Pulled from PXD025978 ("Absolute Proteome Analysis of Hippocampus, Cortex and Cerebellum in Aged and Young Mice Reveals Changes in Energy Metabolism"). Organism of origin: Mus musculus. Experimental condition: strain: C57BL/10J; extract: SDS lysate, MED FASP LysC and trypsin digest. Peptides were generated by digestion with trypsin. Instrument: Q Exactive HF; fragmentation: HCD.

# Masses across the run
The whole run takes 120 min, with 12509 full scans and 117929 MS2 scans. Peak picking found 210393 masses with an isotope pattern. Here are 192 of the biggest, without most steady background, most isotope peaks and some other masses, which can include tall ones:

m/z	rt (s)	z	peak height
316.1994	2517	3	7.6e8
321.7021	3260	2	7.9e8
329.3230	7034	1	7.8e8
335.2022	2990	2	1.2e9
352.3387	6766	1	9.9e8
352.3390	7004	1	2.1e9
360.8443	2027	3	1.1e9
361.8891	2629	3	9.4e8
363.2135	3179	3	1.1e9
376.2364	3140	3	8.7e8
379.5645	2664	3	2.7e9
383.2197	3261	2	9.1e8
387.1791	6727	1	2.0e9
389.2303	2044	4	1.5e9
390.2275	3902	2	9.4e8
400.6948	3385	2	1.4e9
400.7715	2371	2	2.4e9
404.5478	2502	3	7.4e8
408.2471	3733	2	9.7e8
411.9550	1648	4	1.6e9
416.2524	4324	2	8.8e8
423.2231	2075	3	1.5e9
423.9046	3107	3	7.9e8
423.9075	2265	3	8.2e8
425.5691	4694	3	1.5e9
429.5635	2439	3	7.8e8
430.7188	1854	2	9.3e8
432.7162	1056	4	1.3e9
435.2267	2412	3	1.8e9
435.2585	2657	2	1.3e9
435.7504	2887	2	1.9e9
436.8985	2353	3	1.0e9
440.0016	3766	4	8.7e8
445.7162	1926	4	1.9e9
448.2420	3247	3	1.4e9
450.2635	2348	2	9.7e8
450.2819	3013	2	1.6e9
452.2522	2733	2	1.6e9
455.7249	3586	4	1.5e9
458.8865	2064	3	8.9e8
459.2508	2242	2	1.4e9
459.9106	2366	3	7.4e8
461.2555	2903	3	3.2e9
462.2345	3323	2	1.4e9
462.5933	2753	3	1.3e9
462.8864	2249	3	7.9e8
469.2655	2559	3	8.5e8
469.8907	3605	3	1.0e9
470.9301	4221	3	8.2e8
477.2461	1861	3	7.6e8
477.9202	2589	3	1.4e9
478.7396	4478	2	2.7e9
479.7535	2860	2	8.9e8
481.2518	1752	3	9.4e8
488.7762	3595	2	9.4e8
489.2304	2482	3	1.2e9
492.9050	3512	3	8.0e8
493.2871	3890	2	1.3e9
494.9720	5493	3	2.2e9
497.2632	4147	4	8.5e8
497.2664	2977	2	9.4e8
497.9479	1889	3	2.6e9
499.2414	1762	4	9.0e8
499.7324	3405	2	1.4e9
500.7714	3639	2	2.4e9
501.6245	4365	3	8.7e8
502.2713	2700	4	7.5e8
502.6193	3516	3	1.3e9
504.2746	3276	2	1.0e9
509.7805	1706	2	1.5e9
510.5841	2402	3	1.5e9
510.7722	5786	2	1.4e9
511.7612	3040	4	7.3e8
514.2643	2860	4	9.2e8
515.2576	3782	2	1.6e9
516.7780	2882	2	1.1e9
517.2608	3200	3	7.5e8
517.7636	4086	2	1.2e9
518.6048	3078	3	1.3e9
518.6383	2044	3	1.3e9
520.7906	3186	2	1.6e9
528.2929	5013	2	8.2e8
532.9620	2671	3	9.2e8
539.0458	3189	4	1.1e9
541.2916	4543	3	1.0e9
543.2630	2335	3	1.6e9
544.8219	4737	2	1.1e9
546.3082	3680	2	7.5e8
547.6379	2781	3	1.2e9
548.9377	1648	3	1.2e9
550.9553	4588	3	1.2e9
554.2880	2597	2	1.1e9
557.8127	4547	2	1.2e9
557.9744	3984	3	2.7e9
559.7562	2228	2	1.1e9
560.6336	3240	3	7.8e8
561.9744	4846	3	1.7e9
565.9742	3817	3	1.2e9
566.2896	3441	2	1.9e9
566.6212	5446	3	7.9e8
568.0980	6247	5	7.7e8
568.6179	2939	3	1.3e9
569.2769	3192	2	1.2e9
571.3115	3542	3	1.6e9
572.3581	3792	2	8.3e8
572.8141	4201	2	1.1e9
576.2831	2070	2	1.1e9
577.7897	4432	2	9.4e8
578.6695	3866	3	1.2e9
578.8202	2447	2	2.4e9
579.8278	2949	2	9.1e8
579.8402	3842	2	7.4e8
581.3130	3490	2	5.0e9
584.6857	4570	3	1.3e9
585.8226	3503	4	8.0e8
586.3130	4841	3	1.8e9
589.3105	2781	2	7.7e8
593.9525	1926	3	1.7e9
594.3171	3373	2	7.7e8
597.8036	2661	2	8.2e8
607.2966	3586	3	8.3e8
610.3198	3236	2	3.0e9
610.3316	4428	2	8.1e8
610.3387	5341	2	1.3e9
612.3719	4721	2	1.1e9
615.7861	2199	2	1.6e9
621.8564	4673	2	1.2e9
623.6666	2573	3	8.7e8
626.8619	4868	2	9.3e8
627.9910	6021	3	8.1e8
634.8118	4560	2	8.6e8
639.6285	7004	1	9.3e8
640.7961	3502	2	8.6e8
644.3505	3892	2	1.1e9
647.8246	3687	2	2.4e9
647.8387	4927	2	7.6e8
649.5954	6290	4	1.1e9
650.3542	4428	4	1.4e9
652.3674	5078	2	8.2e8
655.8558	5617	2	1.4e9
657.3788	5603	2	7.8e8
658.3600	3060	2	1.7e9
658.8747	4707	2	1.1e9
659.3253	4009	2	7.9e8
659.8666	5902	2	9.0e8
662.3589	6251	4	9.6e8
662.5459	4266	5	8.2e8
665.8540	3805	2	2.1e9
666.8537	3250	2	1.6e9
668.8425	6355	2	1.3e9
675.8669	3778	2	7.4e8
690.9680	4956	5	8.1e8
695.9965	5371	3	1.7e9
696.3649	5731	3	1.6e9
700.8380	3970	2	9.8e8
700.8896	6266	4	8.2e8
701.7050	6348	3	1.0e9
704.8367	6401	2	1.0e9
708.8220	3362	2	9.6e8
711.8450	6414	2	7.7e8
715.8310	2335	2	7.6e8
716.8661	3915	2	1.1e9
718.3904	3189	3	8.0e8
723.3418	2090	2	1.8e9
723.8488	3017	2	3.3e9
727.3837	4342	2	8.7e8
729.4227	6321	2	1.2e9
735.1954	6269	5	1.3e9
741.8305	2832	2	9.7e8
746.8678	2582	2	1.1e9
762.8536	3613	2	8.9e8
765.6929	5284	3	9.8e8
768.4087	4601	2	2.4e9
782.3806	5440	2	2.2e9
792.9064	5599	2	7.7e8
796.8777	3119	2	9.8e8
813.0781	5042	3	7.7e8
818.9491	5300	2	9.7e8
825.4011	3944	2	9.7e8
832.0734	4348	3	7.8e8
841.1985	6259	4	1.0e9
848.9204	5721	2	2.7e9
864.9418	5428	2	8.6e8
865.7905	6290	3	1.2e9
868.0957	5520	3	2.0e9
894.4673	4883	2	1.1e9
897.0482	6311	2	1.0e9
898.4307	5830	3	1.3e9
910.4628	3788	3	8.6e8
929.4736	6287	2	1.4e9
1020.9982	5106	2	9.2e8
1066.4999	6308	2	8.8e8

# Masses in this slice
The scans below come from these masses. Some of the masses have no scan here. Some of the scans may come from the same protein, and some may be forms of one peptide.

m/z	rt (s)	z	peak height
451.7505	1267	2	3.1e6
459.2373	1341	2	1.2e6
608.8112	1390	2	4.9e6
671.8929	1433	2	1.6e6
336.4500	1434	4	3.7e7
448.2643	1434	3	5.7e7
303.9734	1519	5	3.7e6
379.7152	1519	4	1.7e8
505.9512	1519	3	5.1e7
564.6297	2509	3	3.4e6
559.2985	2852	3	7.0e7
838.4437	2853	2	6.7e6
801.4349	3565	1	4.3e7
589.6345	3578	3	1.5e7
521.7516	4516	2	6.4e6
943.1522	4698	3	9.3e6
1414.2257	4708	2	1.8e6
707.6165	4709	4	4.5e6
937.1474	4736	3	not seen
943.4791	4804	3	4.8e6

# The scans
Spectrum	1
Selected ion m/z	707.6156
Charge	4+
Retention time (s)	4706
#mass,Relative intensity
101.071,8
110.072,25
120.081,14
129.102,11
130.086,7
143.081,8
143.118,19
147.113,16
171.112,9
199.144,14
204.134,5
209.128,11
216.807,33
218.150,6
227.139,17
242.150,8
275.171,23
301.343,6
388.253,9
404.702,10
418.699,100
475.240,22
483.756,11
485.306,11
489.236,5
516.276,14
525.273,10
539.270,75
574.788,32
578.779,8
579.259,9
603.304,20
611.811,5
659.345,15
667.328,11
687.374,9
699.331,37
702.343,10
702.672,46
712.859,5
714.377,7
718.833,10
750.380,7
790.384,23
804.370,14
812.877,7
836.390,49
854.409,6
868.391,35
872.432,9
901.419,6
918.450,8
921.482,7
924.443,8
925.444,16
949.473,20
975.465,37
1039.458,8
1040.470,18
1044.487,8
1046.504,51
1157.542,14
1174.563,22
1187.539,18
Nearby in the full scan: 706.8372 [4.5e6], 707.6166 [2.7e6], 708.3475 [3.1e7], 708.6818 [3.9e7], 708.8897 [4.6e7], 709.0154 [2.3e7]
Proposed peptides: {"GIIDSTVSEQRQVVAVTGDGTNDGPALK": "60%"}
Protein: Plasma membrane calcium-transporting ATPase 1 (Atp2b1, G5E829), if the peptide is right
Identified fragments:
101.071 → immonium Q
129.102 → y1-H2O
130.086 → y1-NH3
143.118 → a2
147.113 → y1
171.112 → b2
485.306 → y5
714.377 → y7
872.432 → y9
1044.487 → y11

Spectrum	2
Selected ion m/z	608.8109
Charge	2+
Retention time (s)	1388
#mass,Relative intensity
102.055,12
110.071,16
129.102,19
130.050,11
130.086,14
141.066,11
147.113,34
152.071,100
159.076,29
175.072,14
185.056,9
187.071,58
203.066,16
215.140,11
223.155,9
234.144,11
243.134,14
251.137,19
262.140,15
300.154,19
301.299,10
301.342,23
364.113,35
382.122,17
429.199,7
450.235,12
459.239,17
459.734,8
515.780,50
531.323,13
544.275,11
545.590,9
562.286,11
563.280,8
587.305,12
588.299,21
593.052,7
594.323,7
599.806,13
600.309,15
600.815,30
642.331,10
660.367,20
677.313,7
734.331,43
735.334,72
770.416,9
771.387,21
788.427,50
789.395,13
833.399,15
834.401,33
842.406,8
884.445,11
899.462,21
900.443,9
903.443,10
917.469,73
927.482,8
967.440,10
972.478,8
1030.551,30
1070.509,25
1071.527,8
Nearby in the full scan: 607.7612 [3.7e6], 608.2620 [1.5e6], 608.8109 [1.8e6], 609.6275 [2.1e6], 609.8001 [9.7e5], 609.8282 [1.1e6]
Proposed peptides: {"GEIEQERIDK": "50%", "GEIEQERLDK": "50%"}
Protein: Plasma membrane calcium-transporting ATPase 1 (Atp2b1, G5E829) (or a close relative)
Identified fragments (first sequence):
102.055 → immonium E
129.102 → y1-H2O
130.086 → y1-NH3
147.113 → y1
159.076 → a2
187.071 → b2
215.140 → int(EI-CO)
243.134 → int(EI)
262.140 → y2
300.154 → b3
429.199 → b4
450.235 → y7-H2O++
459.239 → y7++
515.780 → y8++
531.323 → y4
599.806 → prec-H2O++
600.309 → prec-H2O++ 13C
660.367 → y5
770.416 → y6-H2O
788.427 → y6
842.406 → b7
899.462 → y7-H2O
900.443 → y7-NH3
917.469 → y7
1030.551 → y8
1070.509 → b9

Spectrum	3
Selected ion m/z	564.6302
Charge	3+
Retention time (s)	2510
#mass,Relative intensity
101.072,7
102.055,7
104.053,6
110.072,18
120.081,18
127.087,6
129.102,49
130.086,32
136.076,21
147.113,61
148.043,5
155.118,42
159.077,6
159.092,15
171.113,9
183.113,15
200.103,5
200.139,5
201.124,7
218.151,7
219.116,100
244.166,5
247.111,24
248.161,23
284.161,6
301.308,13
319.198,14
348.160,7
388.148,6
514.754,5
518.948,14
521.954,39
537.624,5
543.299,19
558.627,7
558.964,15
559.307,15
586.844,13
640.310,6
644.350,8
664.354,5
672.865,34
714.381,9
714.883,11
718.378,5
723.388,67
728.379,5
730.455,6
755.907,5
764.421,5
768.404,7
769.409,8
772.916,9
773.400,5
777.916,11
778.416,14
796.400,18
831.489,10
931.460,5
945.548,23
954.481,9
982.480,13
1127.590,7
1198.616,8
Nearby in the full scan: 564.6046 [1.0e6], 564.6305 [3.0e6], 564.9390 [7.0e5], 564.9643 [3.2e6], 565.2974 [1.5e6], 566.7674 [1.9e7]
Proposed peptides: {"M(+15.99)VTGDNINTARAIATK": "99%"}
Protein: Plasma membrane calcium-transporting ATPase 1 (Atp2b1, G5E829)
Identified fragments:
104.053 → immonium M
129.102 → y1-H2O
130.086 → y1-NH3
147.113 → y1
159.077 → int(TG)
183.113 → b2-CH4SO
201.124 → int(VT)
219.116 → a2
247.111 → b2
248.161 → y2
284.161 → b3-CH4SO
319.198 → y3
348.160 → b3
388.148 → int(TGDN)
543.299 → prec-CH4SO+++
558.627 → prec-H2O+++
586.844 → y11++
644.350 → y12++
664.354 → y13-NH3++
672.865 → y13++
714.381 → y14-H2O++
714.883 → y14-NH3++
723.388 → y14++
730.455 → y7
764.421 → y15-NH3++
772.916 → y15++
773.400 → b15++
945.548 → y9

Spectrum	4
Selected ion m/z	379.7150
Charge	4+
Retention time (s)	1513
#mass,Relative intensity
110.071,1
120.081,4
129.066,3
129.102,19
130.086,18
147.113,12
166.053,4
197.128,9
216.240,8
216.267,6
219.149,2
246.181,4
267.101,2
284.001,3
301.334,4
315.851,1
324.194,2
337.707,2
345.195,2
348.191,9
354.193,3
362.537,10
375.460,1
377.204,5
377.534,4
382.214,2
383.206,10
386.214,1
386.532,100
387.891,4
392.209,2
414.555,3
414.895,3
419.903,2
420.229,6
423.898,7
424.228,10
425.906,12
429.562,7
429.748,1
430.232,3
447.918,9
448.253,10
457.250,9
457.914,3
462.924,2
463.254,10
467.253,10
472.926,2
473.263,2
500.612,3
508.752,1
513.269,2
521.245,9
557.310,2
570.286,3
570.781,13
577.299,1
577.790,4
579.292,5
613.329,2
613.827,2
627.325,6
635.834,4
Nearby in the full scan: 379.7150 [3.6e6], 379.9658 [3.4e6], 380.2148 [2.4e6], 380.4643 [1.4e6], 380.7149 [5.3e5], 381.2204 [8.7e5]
Proposed peptides: {"VFRPRDRDDIVK": "99%"}
Protein: Plasma membrane calcium-transporting ATPase 1 (Atp2b1, G5E829)
Identified fragments:
120.081 → immonium F
129.102 → y1-H2O
130.086 → y1-NH3
147.113 → y1
219.149 → a2
246.181 → y2
348.191 → b8+++
375.460 → prec-NH3++++
377.204 → b6-H2O++
386.214 → b6++
386.532 → b9+++
423.898 → y10+++
424.228 → b10+++
457.250 → b11+++
472.926 → y11+++
473.263 → y11+++ 13C
513.269 → b8-NH3++
557.310 → y9++
570.286 → b9-H2O++
570.781 → b9-NH3++
579.292 → b9++
627.325 → b10-NH3++
635.834 → b10++

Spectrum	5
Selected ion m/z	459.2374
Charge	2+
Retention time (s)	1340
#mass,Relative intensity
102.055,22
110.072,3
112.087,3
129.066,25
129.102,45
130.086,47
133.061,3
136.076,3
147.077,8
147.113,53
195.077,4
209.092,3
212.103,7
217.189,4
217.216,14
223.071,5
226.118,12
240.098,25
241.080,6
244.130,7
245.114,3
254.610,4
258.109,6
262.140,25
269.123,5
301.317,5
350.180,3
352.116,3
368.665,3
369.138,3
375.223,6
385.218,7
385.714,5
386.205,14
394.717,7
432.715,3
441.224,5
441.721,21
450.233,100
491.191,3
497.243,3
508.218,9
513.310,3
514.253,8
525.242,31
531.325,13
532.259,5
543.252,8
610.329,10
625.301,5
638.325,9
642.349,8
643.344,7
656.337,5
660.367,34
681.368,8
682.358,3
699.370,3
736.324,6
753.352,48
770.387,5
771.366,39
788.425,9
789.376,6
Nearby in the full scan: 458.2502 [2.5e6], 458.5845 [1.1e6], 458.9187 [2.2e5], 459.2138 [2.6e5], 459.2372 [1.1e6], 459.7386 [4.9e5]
Proposed peptides: {"EQERIDK": "50%", "EQERLDK": "50%"}
Protein: Plasma membrane calcium-transporting ATPase 1 (Atp2b1, G5E829) (or a close relative)
Identified fragments (first sequence):
102.055 → a1
112.087 → immonium R-NH3
129.102 → y1-H2O
130.086 → y1-NH3
147.113 → y1
240.098 → b2-H2O
241.080 → b2-NH3
244.130 → y2-H2O
245.114 → y2-NH3
258.109 → b2
262.140 → y2
369.138 → b3-H2O
375.223 → y3
385.218 → int(RID)
385.714 → y6-H2O++
386.205 → y6-NH3++
394.717 → y6++
450.233 → prec-H2O++
513.310 → y4-H2O
525.242 → b4-H2O
531.325 → y4
543.252 → b4
638.325 → b5-H2O
643.344 → y5-NH3
656.337 → b5
660.367 → y5
753.352 → b6-H2O
771.366 → b6
788.425 → y6

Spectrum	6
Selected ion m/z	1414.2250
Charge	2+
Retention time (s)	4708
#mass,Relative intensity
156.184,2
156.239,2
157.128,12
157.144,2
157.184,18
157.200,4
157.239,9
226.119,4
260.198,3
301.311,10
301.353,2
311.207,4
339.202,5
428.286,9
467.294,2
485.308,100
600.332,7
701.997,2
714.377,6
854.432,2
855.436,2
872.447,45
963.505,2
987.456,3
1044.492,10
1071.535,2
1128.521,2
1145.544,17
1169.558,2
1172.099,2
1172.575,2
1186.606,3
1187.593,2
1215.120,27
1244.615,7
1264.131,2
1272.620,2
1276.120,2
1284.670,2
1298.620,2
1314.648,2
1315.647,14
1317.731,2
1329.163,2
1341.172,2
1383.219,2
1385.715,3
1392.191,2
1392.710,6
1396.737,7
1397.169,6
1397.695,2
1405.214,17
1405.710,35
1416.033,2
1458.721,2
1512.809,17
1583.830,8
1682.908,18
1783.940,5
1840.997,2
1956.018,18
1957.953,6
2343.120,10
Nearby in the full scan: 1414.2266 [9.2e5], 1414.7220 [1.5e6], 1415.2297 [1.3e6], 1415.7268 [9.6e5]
Proposed peptides: {"GIIDSTVSEQRQVVAVTGDGTNDGPALK": "99%"}
Protein: Plasma membrane calcium-transporting ATPase 1 (Atp2b1, G5E829)
Identified fragments:
226.119 → int(GPA)
260.198 → y2
339.202 → int(GPAL)
428.286 → y4
485.308 → y5
600.332 → y6
714.377 → y7
854.432 → y9-H2O
855.436 → y9-NH3
872.447 → y9
963.505 → y19++
987.456 → y10
1044.492 → y11
1071.535 → y21++
1128.521 → y12-NH3
1145.544 → y12
1169.558 → b11-NH3
1186.606 → b11
1215.120 → y24++
1244.615 → y13
1264.131 → y25-NH3++
1272.620 → y25++
1276.120 → b26-NH3++
1298.620 → y14-NH3
1314.648 → b12
1315.647 → y14
1329.163 → y26++
1341.172 → b27++
1385.715 → y27++
1397.695 → y15-NH3
1405.214 → prec-H2O++
1405.710 → prec-NH3++
1512.809 → b14
1583.830 → b15
1682.908 → b16
1783.940 → b17
1840.997 → b18
1956.018 → b19
2343.120 → b23

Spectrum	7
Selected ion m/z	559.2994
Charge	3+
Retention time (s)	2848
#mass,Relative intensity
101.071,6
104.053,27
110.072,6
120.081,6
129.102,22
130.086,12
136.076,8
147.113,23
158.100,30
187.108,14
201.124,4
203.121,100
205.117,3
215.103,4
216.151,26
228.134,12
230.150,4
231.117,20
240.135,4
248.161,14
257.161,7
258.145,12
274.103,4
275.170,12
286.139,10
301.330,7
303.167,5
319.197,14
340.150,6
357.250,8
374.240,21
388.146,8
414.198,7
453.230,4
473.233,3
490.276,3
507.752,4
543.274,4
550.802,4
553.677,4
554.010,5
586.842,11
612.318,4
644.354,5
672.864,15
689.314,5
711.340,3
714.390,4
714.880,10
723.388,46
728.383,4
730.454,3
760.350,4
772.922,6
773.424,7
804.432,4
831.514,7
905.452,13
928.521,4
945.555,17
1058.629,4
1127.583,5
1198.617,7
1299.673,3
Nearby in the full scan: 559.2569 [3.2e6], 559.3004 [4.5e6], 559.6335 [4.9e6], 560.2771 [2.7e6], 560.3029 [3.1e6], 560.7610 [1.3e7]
Compared with scan 3, this peptide measures about 15.99 Da lighter. Shared peaks include scan 3's y3, y7, y9, y11++, y12++, y13++, y14++ and y15++. Moved by the same mass: scan 3's b2 to 231.117.
Proposed peptides: {"MVTGDNINTARAIATK": "99%"}
Protein: Plasma membrane calcium-transporting ATPase 1 (Atp2b1, G5E829)
Identified fragments:
104.053 → immonium M
129.102 → y1-H2O
130.086 → y1-NH3
147.113 → y1
201.124 → int(VT)
203.121 → a2
228.134 → int(NI)
230.150 → y2-H2O
231.117 → b2
240.135 → int(VTG-H2O)
248.161 → y2
258.145 → int(VTG)
274.103 → int(TGD)
319.197 → y3
388.146 → int(TGDN)
586.842 → y11++
644.354 → y12++
672.864 → y13++
714.390 → y14-H2O++
723.388 → y14++
730.454 → y7
772.922 → y15++
773.424 → y15++ 13C
831.514 → y8
928.521 → y9-NH3
945.555 → y9
1058.629 → y10

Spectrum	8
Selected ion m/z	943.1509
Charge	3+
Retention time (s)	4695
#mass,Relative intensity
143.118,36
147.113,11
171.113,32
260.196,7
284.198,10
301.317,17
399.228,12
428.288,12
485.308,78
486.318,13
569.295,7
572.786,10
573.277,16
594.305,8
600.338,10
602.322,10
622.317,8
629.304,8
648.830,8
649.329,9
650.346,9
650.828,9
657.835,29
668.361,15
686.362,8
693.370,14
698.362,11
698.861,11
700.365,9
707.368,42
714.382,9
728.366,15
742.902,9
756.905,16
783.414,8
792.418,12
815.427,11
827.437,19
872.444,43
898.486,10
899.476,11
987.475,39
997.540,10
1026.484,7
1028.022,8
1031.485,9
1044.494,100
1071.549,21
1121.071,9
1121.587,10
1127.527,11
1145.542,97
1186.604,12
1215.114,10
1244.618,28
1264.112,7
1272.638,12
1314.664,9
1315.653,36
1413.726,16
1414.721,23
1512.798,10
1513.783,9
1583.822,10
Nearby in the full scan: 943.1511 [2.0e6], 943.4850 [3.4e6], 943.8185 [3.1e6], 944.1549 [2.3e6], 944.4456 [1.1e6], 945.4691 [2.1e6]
The same neutral mass as scan 6, at another charge and at about the same time. Shared peaks include that scan's y10, y11, y12, y13, y14, y21++, y24++ and y25++.
Proposed peptides: {"GIIDSTVSEQRQVVAVTGDGTNDGPALK": "99%"}
Protein: Plasma membrane calcium-transporting ATPase 1 (Atp2b1, G5E829)
Identified fragments:
143.118 → a2
147.113 → y1
171.113 → b2
260.196 → y2
284.198 → b3
399.228 → b4
428.288 → y4
485.308 → y5
569.295 → b6-H2O
573.277 → y12++
600.338 → y6
648.830 → b12-H2O++
649.329 → b12-NH3++
657.835 → b12++
668.361 → b7-H2O
686.362 → b7
698.362 → b13-H2O++
698.861 → b13-NH3++
707.368 → b13++
714.382 → y7
756.905 → b14++
783.414 → b15-H2O++
792.418 → b15++
815.427 → y8
872.444 → y9
899.476 → y18++
987.475 → y10
1026.484 → y11-H2O
1028.022 → y20++
1044.494 → y11
1071.549 → y21++
1121.071 → y22++
1127.527 → y12-H2O
1145.542 → y12
1186.604 → b11
1215.114 → y24++
1244.618 → y13
1264.112 → y25-NH3++
1272.638 → y25++
1314.664 → b12
1315.653 → y14
1413.726 → b13
1414.721 → y15
1512.798 → b14
1513.783 → y16
1583.822 → b15

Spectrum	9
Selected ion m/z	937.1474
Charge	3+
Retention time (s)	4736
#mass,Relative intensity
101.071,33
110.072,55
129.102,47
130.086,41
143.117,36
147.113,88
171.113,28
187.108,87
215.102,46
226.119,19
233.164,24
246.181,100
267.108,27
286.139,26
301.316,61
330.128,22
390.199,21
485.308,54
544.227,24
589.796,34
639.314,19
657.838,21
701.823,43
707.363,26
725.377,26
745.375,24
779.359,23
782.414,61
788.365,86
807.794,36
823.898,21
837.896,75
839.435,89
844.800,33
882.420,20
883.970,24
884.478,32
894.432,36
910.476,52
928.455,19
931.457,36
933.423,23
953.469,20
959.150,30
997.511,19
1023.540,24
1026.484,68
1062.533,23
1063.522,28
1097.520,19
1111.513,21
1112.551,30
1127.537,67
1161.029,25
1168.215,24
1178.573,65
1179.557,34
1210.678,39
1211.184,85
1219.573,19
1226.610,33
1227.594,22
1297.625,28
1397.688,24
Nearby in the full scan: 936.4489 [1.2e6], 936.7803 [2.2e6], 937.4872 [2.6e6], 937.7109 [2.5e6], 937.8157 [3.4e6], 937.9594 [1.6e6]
Proposed peptides: {"GIIDSTVSEQRQVVAVTGD(-18.01)GTNDGPALK": "15%", "GIIDSTVSEQRQVVAVTGDGTND(-18.01)GPALK": "15%", "GIIDSTVSEQRQVVAVTGDGT(-18.01)NDGPALK": "5%"}
Protein: Plasma membrane calcium-transporting ATPase 1 (Atp2b1, G5E829), if the peptide is right
Identified fragments (first sequence):
101.071 → immonium Q
129.102 → y1-H2O
130.086 → y1-NH3
143.117 → a2
147.113 → y1
171.113 → b2
226.119 → int(GPA)
485.308 → y5
657.838 → b12++
707.363 → b13++
883.970 → b17-NH3++
884.478 → b17-NH3++ 13C
931.457 → prec-NH3+++
1026.484 → y11
1062.533 → y21++
1127.537 → y12
1226.610 → y13
1297.625 → y14

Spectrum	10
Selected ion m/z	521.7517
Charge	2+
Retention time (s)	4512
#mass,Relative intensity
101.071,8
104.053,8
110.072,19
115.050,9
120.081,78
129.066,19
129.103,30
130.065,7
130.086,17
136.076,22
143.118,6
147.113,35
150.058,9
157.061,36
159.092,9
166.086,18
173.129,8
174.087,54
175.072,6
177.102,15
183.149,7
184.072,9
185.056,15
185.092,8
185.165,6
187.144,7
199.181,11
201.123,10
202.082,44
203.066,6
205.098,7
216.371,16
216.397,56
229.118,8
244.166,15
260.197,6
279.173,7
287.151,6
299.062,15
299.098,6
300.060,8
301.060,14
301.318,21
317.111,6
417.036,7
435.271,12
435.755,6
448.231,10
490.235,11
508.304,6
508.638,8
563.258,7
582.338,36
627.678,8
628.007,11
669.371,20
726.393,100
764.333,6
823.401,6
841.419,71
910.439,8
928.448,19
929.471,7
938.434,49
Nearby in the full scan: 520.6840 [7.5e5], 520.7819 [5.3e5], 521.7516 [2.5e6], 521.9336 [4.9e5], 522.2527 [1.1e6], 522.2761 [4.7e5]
Proposed peptides: {"NSDGSFRIF": "99%"}
Protein: Plasma membrane calcium-transporting ATPase 1 (Atp2b1, G5E829)
Identified fragments:
120.081 → immonium F
166.086 → y1
174.087 → a2
175.072 → int(SD-CO)
184.072 → b2-H2O
185.056 → b2-NH3
202.082 → b2
203.066 → int(SD)
279.173 → y2
299.098 → b3-H2O
317.111 → b3
435.271 → y3
448.231 → int(GSFR)
582.338 → y4
669.371 → y5
726.393 → y6
764.333 → b7
841.419 → y7
910.439 → y8-H2O
928.448 → y8

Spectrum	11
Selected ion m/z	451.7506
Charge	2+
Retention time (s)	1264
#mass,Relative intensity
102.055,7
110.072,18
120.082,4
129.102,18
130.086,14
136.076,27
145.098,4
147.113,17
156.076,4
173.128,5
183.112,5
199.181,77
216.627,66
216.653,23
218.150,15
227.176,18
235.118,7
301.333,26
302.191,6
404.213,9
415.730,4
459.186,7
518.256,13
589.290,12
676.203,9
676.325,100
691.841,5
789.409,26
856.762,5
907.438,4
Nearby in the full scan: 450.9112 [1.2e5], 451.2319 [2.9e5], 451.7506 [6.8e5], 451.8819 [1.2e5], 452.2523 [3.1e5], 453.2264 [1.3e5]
Proposed peptides: {"ILSANGEAK": "99%"}
Protein: Plasma membrane calcium-transporting ATPase 1 (Atp2b1, G5E829)
Identified fragments:
102.055 → immonium E
129.102 → y1-H2O
130.086 → y1-NH3
147.113 → y1
199.181 → a2
218.150 → y2
227.176 → b2
404.213 → y4
518.256 → y5
589.290 → y6
676.325 → y7
789.409 → y8

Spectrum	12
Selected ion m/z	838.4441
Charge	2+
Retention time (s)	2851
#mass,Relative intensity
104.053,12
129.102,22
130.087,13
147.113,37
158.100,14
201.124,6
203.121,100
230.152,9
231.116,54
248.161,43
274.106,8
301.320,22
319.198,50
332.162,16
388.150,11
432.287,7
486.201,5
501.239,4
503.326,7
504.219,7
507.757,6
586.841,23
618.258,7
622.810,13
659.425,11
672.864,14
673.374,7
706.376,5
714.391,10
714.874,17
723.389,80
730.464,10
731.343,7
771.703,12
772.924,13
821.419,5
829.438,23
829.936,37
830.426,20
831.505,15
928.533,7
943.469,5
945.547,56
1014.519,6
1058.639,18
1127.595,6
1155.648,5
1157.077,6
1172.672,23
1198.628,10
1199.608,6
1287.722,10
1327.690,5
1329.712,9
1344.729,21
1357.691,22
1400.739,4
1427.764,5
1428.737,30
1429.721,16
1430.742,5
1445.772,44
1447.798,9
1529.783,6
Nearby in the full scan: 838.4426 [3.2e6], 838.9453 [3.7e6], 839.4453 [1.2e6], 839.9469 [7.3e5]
The same neutral mass as scan 7, in a different charge state and at about the same time. Recurring here: that scan's y7, y8, y9, y10, y11++, y13++, y14++ and y15++.
Proposed peptides: {"MVTGDNINTARAIATK": "99%"}
Protein: Plasma membrane calcium-transporting ATPase 1 (Atp2b1, G5E829)
Identified fragments:
104.053 → immonium M
129.102 → y1-H2O
130.087 → y1-NH3
147.113 → y1
201.124 → int(VT)
203.121 → a2
230.152 → y2-H2O
231.116 → b2
248.161 → y2
274.106 → int(TGD)
319.198 → y3
332.162 → b3
388.150 → int(TGDN)
432.287 → y4
486.201 → b5-H2O
503.326 → y5
504.219 → b5
586.841 → y11++
618.258 → b6
622.810 → b12++
659.425 → y6
672.864 → y13++
714.391 → y14-H2O++
714.874 → b14++
723.389 → y14++
730.464 → y7
731.343 → b7
772.924 → y15++
829.438 → prec-H2O++
829.936 → prec-NH3++
831.505 → y8
928.533 → y9-NH3
945.547 → y9
1058.639 → y10
1155.648 → y11-NH3
1172.672 → y11
1287.722 → y12
1327.690 → y13-NH3
1344.729 → y13
1357.691 → b13
1400.739 → a14
1427.764 → y14-H2O
1428.737 → b14
1445.772 → y14
1529.783 → b15

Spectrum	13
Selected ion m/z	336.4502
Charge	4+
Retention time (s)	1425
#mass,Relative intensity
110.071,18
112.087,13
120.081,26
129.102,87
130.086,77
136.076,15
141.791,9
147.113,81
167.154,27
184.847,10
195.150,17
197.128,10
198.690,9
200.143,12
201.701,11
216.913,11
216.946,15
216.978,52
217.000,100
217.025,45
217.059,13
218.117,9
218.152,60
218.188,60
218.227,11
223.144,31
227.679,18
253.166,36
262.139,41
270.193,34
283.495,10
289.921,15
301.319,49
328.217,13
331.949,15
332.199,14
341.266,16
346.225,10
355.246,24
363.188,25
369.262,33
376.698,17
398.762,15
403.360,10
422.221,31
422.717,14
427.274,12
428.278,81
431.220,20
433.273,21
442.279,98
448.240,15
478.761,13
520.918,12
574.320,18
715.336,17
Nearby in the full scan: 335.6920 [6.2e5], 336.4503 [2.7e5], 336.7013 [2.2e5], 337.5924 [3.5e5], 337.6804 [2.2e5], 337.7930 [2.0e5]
Proposed peptides: {"LRVLARSSPTDK": "99%"}
Protein: Plasma membrane calcium-transporting ATPase 1 (Atp2b1, G5E829) (or a close relative)
Identified fragments:
112.087 → immonium R-NH3
129.102 → y1-H2O
130.086 → y1-NH3
147.113 → y1
253.166 → b2-NH3
262.139 → y2
270.193 → b2
331.949 → prec-H2O++++
332.199 → prec-H2O++++ 13C
341.266 → a3
355.246 → b6++
363.188 → y3
369.262 → b3
398.762 → b7++
422.221 → y8-H2O++
422.717 → y8-NH3++
433.273 → b8-H2O++
442.279 → b8++
478.761 → y9-H2O++

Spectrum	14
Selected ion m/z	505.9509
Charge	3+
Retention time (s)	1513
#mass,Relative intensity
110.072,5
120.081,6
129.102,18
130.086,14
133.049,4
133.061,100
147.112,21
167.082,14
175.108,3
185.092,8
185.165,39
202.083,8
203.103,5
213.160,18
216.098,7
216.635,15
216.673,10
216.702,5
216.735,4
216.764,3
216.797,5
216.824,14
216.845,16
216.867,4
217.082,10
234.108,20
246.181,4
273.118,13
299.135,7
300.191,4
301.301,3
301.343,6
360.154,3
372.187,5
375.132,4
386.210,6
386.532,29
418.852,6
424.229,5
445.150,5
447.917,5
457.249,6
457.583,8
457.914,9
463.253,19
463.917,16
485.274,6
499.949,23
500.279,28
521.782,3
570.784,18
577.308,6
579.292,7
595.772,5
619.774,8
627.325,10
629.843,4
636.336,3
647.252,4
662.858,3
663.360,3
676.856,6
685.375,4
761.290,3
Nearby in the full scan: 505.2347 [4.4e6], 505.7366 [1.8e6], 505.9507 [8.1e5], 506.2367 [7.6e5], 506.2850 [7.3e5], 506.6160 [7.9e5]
The same neutral mass as scan 4, in a different charge state and at about the same time. Recurring here: scan 4's b6++, b9++, y1 and y2.
Proposed peptides: {"VFRPRDRDDIVK": "90%"}
Protein: Plasma membrane calcium-transporting ATPase 1 (Atp2b1, G5E829)
Identified fragments:
120.081 → immonium F
129.102 → y1-H2O
130.086 → y1-NH3
147.112 → y1
246.181 → y2
386.210 → b6++
499.949 → prec-H2O+++
500.279 → prec-NH3+++
521.782 → b8++
570.784 → b9-NH3++
579.292 → b9++
627.325 → b10-NH3++
676.856 → b11-NH3++
685.375 → b11++

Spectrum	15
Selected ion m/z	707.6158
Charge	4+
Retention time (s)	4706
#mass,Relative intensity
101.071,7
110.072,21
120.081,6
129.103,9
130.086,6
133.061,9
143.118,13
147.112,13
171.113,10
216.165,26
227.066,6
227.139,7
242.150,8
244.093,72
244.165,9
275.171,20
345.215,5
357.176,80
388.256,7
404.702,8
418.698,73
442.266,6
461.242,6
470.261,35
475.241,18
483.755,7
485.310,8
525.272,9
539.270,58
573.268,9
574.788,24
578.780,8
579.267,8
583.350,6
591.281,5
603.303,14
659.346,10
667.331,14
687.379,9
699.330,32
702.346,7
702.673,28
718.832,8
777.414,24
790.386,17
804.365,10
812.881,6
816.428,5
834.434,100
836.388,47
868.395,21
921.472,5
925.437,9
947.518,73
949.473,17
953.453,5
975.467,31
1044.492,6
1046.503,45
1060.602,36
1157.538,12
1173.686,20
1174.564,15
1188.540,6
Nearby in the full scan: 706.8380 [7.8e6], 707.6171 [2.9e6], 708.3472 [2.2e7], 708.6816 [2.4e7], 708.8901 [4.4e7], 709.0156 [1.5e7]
The same neutral mass as scan 8, at another charge and at about the same time. The peaks in common include scan 8's b2, y1, y5, y11 and y12++.
Proposed peptides: {"GIIDSTVSEQRQVVAVTGDGTNDGPALK": "60%"}
Protein: Plasma membrane calcium-transporting ATPase 1 (Atp2b1, G5E829), if the peptide is right
Identified fragments:
101.071 → immonium Q
129.103 → y1-H2O
130.086 → y1-NH3
143.118 → a2
147.112 → y1
171.113 → b2
485.310 → y5
573.268 → y12++
1044.492 → y11

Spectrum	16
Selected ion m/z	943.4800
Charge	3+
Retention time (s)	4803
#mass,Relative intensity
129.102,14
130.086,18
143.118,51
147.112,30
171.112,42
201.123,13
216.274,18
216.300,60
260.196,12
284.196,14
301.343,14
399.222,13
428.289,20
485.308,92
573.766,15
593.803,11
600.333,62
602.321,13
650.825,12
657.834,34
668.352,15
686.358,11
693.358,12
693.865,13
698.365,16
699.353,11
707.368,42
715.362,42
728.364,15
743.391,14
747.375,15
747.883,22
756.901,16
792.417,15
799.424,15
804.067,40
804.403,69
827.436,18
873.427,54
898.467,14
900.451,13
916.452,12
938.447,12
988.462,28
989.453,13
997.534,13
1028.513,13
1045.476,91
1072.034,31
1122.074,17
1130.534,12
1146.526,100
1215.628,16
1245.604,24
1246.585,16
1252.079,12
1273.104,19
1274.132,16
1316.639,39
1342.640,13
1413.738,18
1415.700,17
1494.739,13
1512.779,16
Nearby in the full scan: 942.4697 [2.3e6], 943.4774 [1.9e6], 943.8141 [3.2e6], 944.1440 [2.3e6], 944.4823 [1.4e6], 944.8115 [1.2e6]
Against scan 6, the neutral mass is about 0.98 Da heavier. The peaks in common include that scan's b14, y2, y4, y5 and y6. Moved by the same mass: that scan's y7 to 715.362, y9 to 873.427, y11 to 1045.476, y12 to 1146.526, y13 to 1245.604.
Proposed peptides: {"GIIDSTVSEQRQVVAVTGDGTN(+0.98)DGPALK": "99%"}
Protein: Plasma membrane calcium-transporting ATPase 1 (Atp2b1, G5E829)
Identified fragments:
129.102 → y1-H2O
130.086 → y1-NH3
143.118 → a2
147.112 → y1
171.112 → b2
201.123 → int(TV)
260.196 → y2
284.196 → b3
399.222 → b4
428.289 → y4
485.308 → y5
573.766 → y12++
593.803 → b11++
600.333 → y6
657.834 → b12++
668.352 → b7-H2O
698.365 → b13-H2O++
699.353 → y15-H2O++
707.368 → b13++
715.362 → y7
756.901 → b14++
792.417 → b15++
873.427 → y9
988.462 → y10
1028.513 → y20++
1045.476 → y11
1072.034 → y21++
1146.526 → y12
1245.604 → y13
1273.104 → y25++
1316.639 → y14
1413.738 → b13
1415.700 → y15
1512.779 → b14

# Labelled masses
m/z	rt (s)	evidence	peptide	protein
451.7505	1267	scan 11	ILSANGEAK	Atp2b1
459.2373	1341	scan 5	EQERIDK (I or L uncertain)	Atp2b1 (or a close relative)
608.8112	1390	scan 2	GEIEQERIDK (I or L uncertain)	Atp2b1 (or a close relative)
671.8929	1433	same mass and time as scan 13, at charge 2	LRVLARSSPTDK	Atp2b1 (or a close relative)
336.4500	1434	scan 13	LRVLARSSPTDK	Atp2b1 (or a close relative)
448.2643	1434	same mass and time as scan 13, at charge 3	LRVLARSSPTDK	Atp2b1 (or a close relative)
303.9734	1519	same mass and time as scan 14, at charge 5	VFRPRDRDDIVK	Atp2b1
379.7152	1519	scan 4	VFRPRDRDDIVK	Atp2b1
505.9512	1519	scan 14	VFRPRDRDDIVK	Atp2b1
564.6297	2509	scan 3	M(+15.99)VTGDNINTARAIATK	Atp2b1
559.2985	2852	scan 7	MVTGDNINTARAIATK	Atp2b1
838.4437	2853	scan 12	MVTGDNINTARAIATK	Atp2b1
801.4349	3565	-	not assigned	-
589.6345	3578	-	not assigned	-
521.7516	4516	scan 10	NSDGSFRIF	Atp2b1
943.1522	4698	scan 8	GIIDSTVSEQRQVVAVTGDGTNDGPALK	Atp2b1
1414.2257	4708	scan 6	GIIDSTVSEQRQVVAVTGDGTNDGPALK	Atp2b1
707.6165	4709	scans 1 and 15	GIIDSTVSEQRQVVAVTGDGTNDGPALK (uncertain)	Atp2b1, if the peptide is right
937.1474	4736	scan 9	GIIDSTVSEQRQVVAVTGD(-18.01)GTNDGPALK (only a guess)	Atp2b1, if the peptide is right
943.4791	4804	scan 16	GIIDSTVSEQRQVVAVTGDGTN(+0.98)DGPALK	Atp2b1

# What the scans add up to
- Scans 2, 3, 4, 5, 6, 7, 8, 10, 11, 12, 13, 14 and 16: 8 peptides of Plasma membrane calcium-transporting ATPase 1 (Atp2b1, G5E829). These scans cover residues 591-599, 614-634, 706-721, 748-757, 762-773 and 779-806 of its 1220 residues. 3 of the peptides could also come from a close relative. Scans 1, 9 and 15 may belong here too.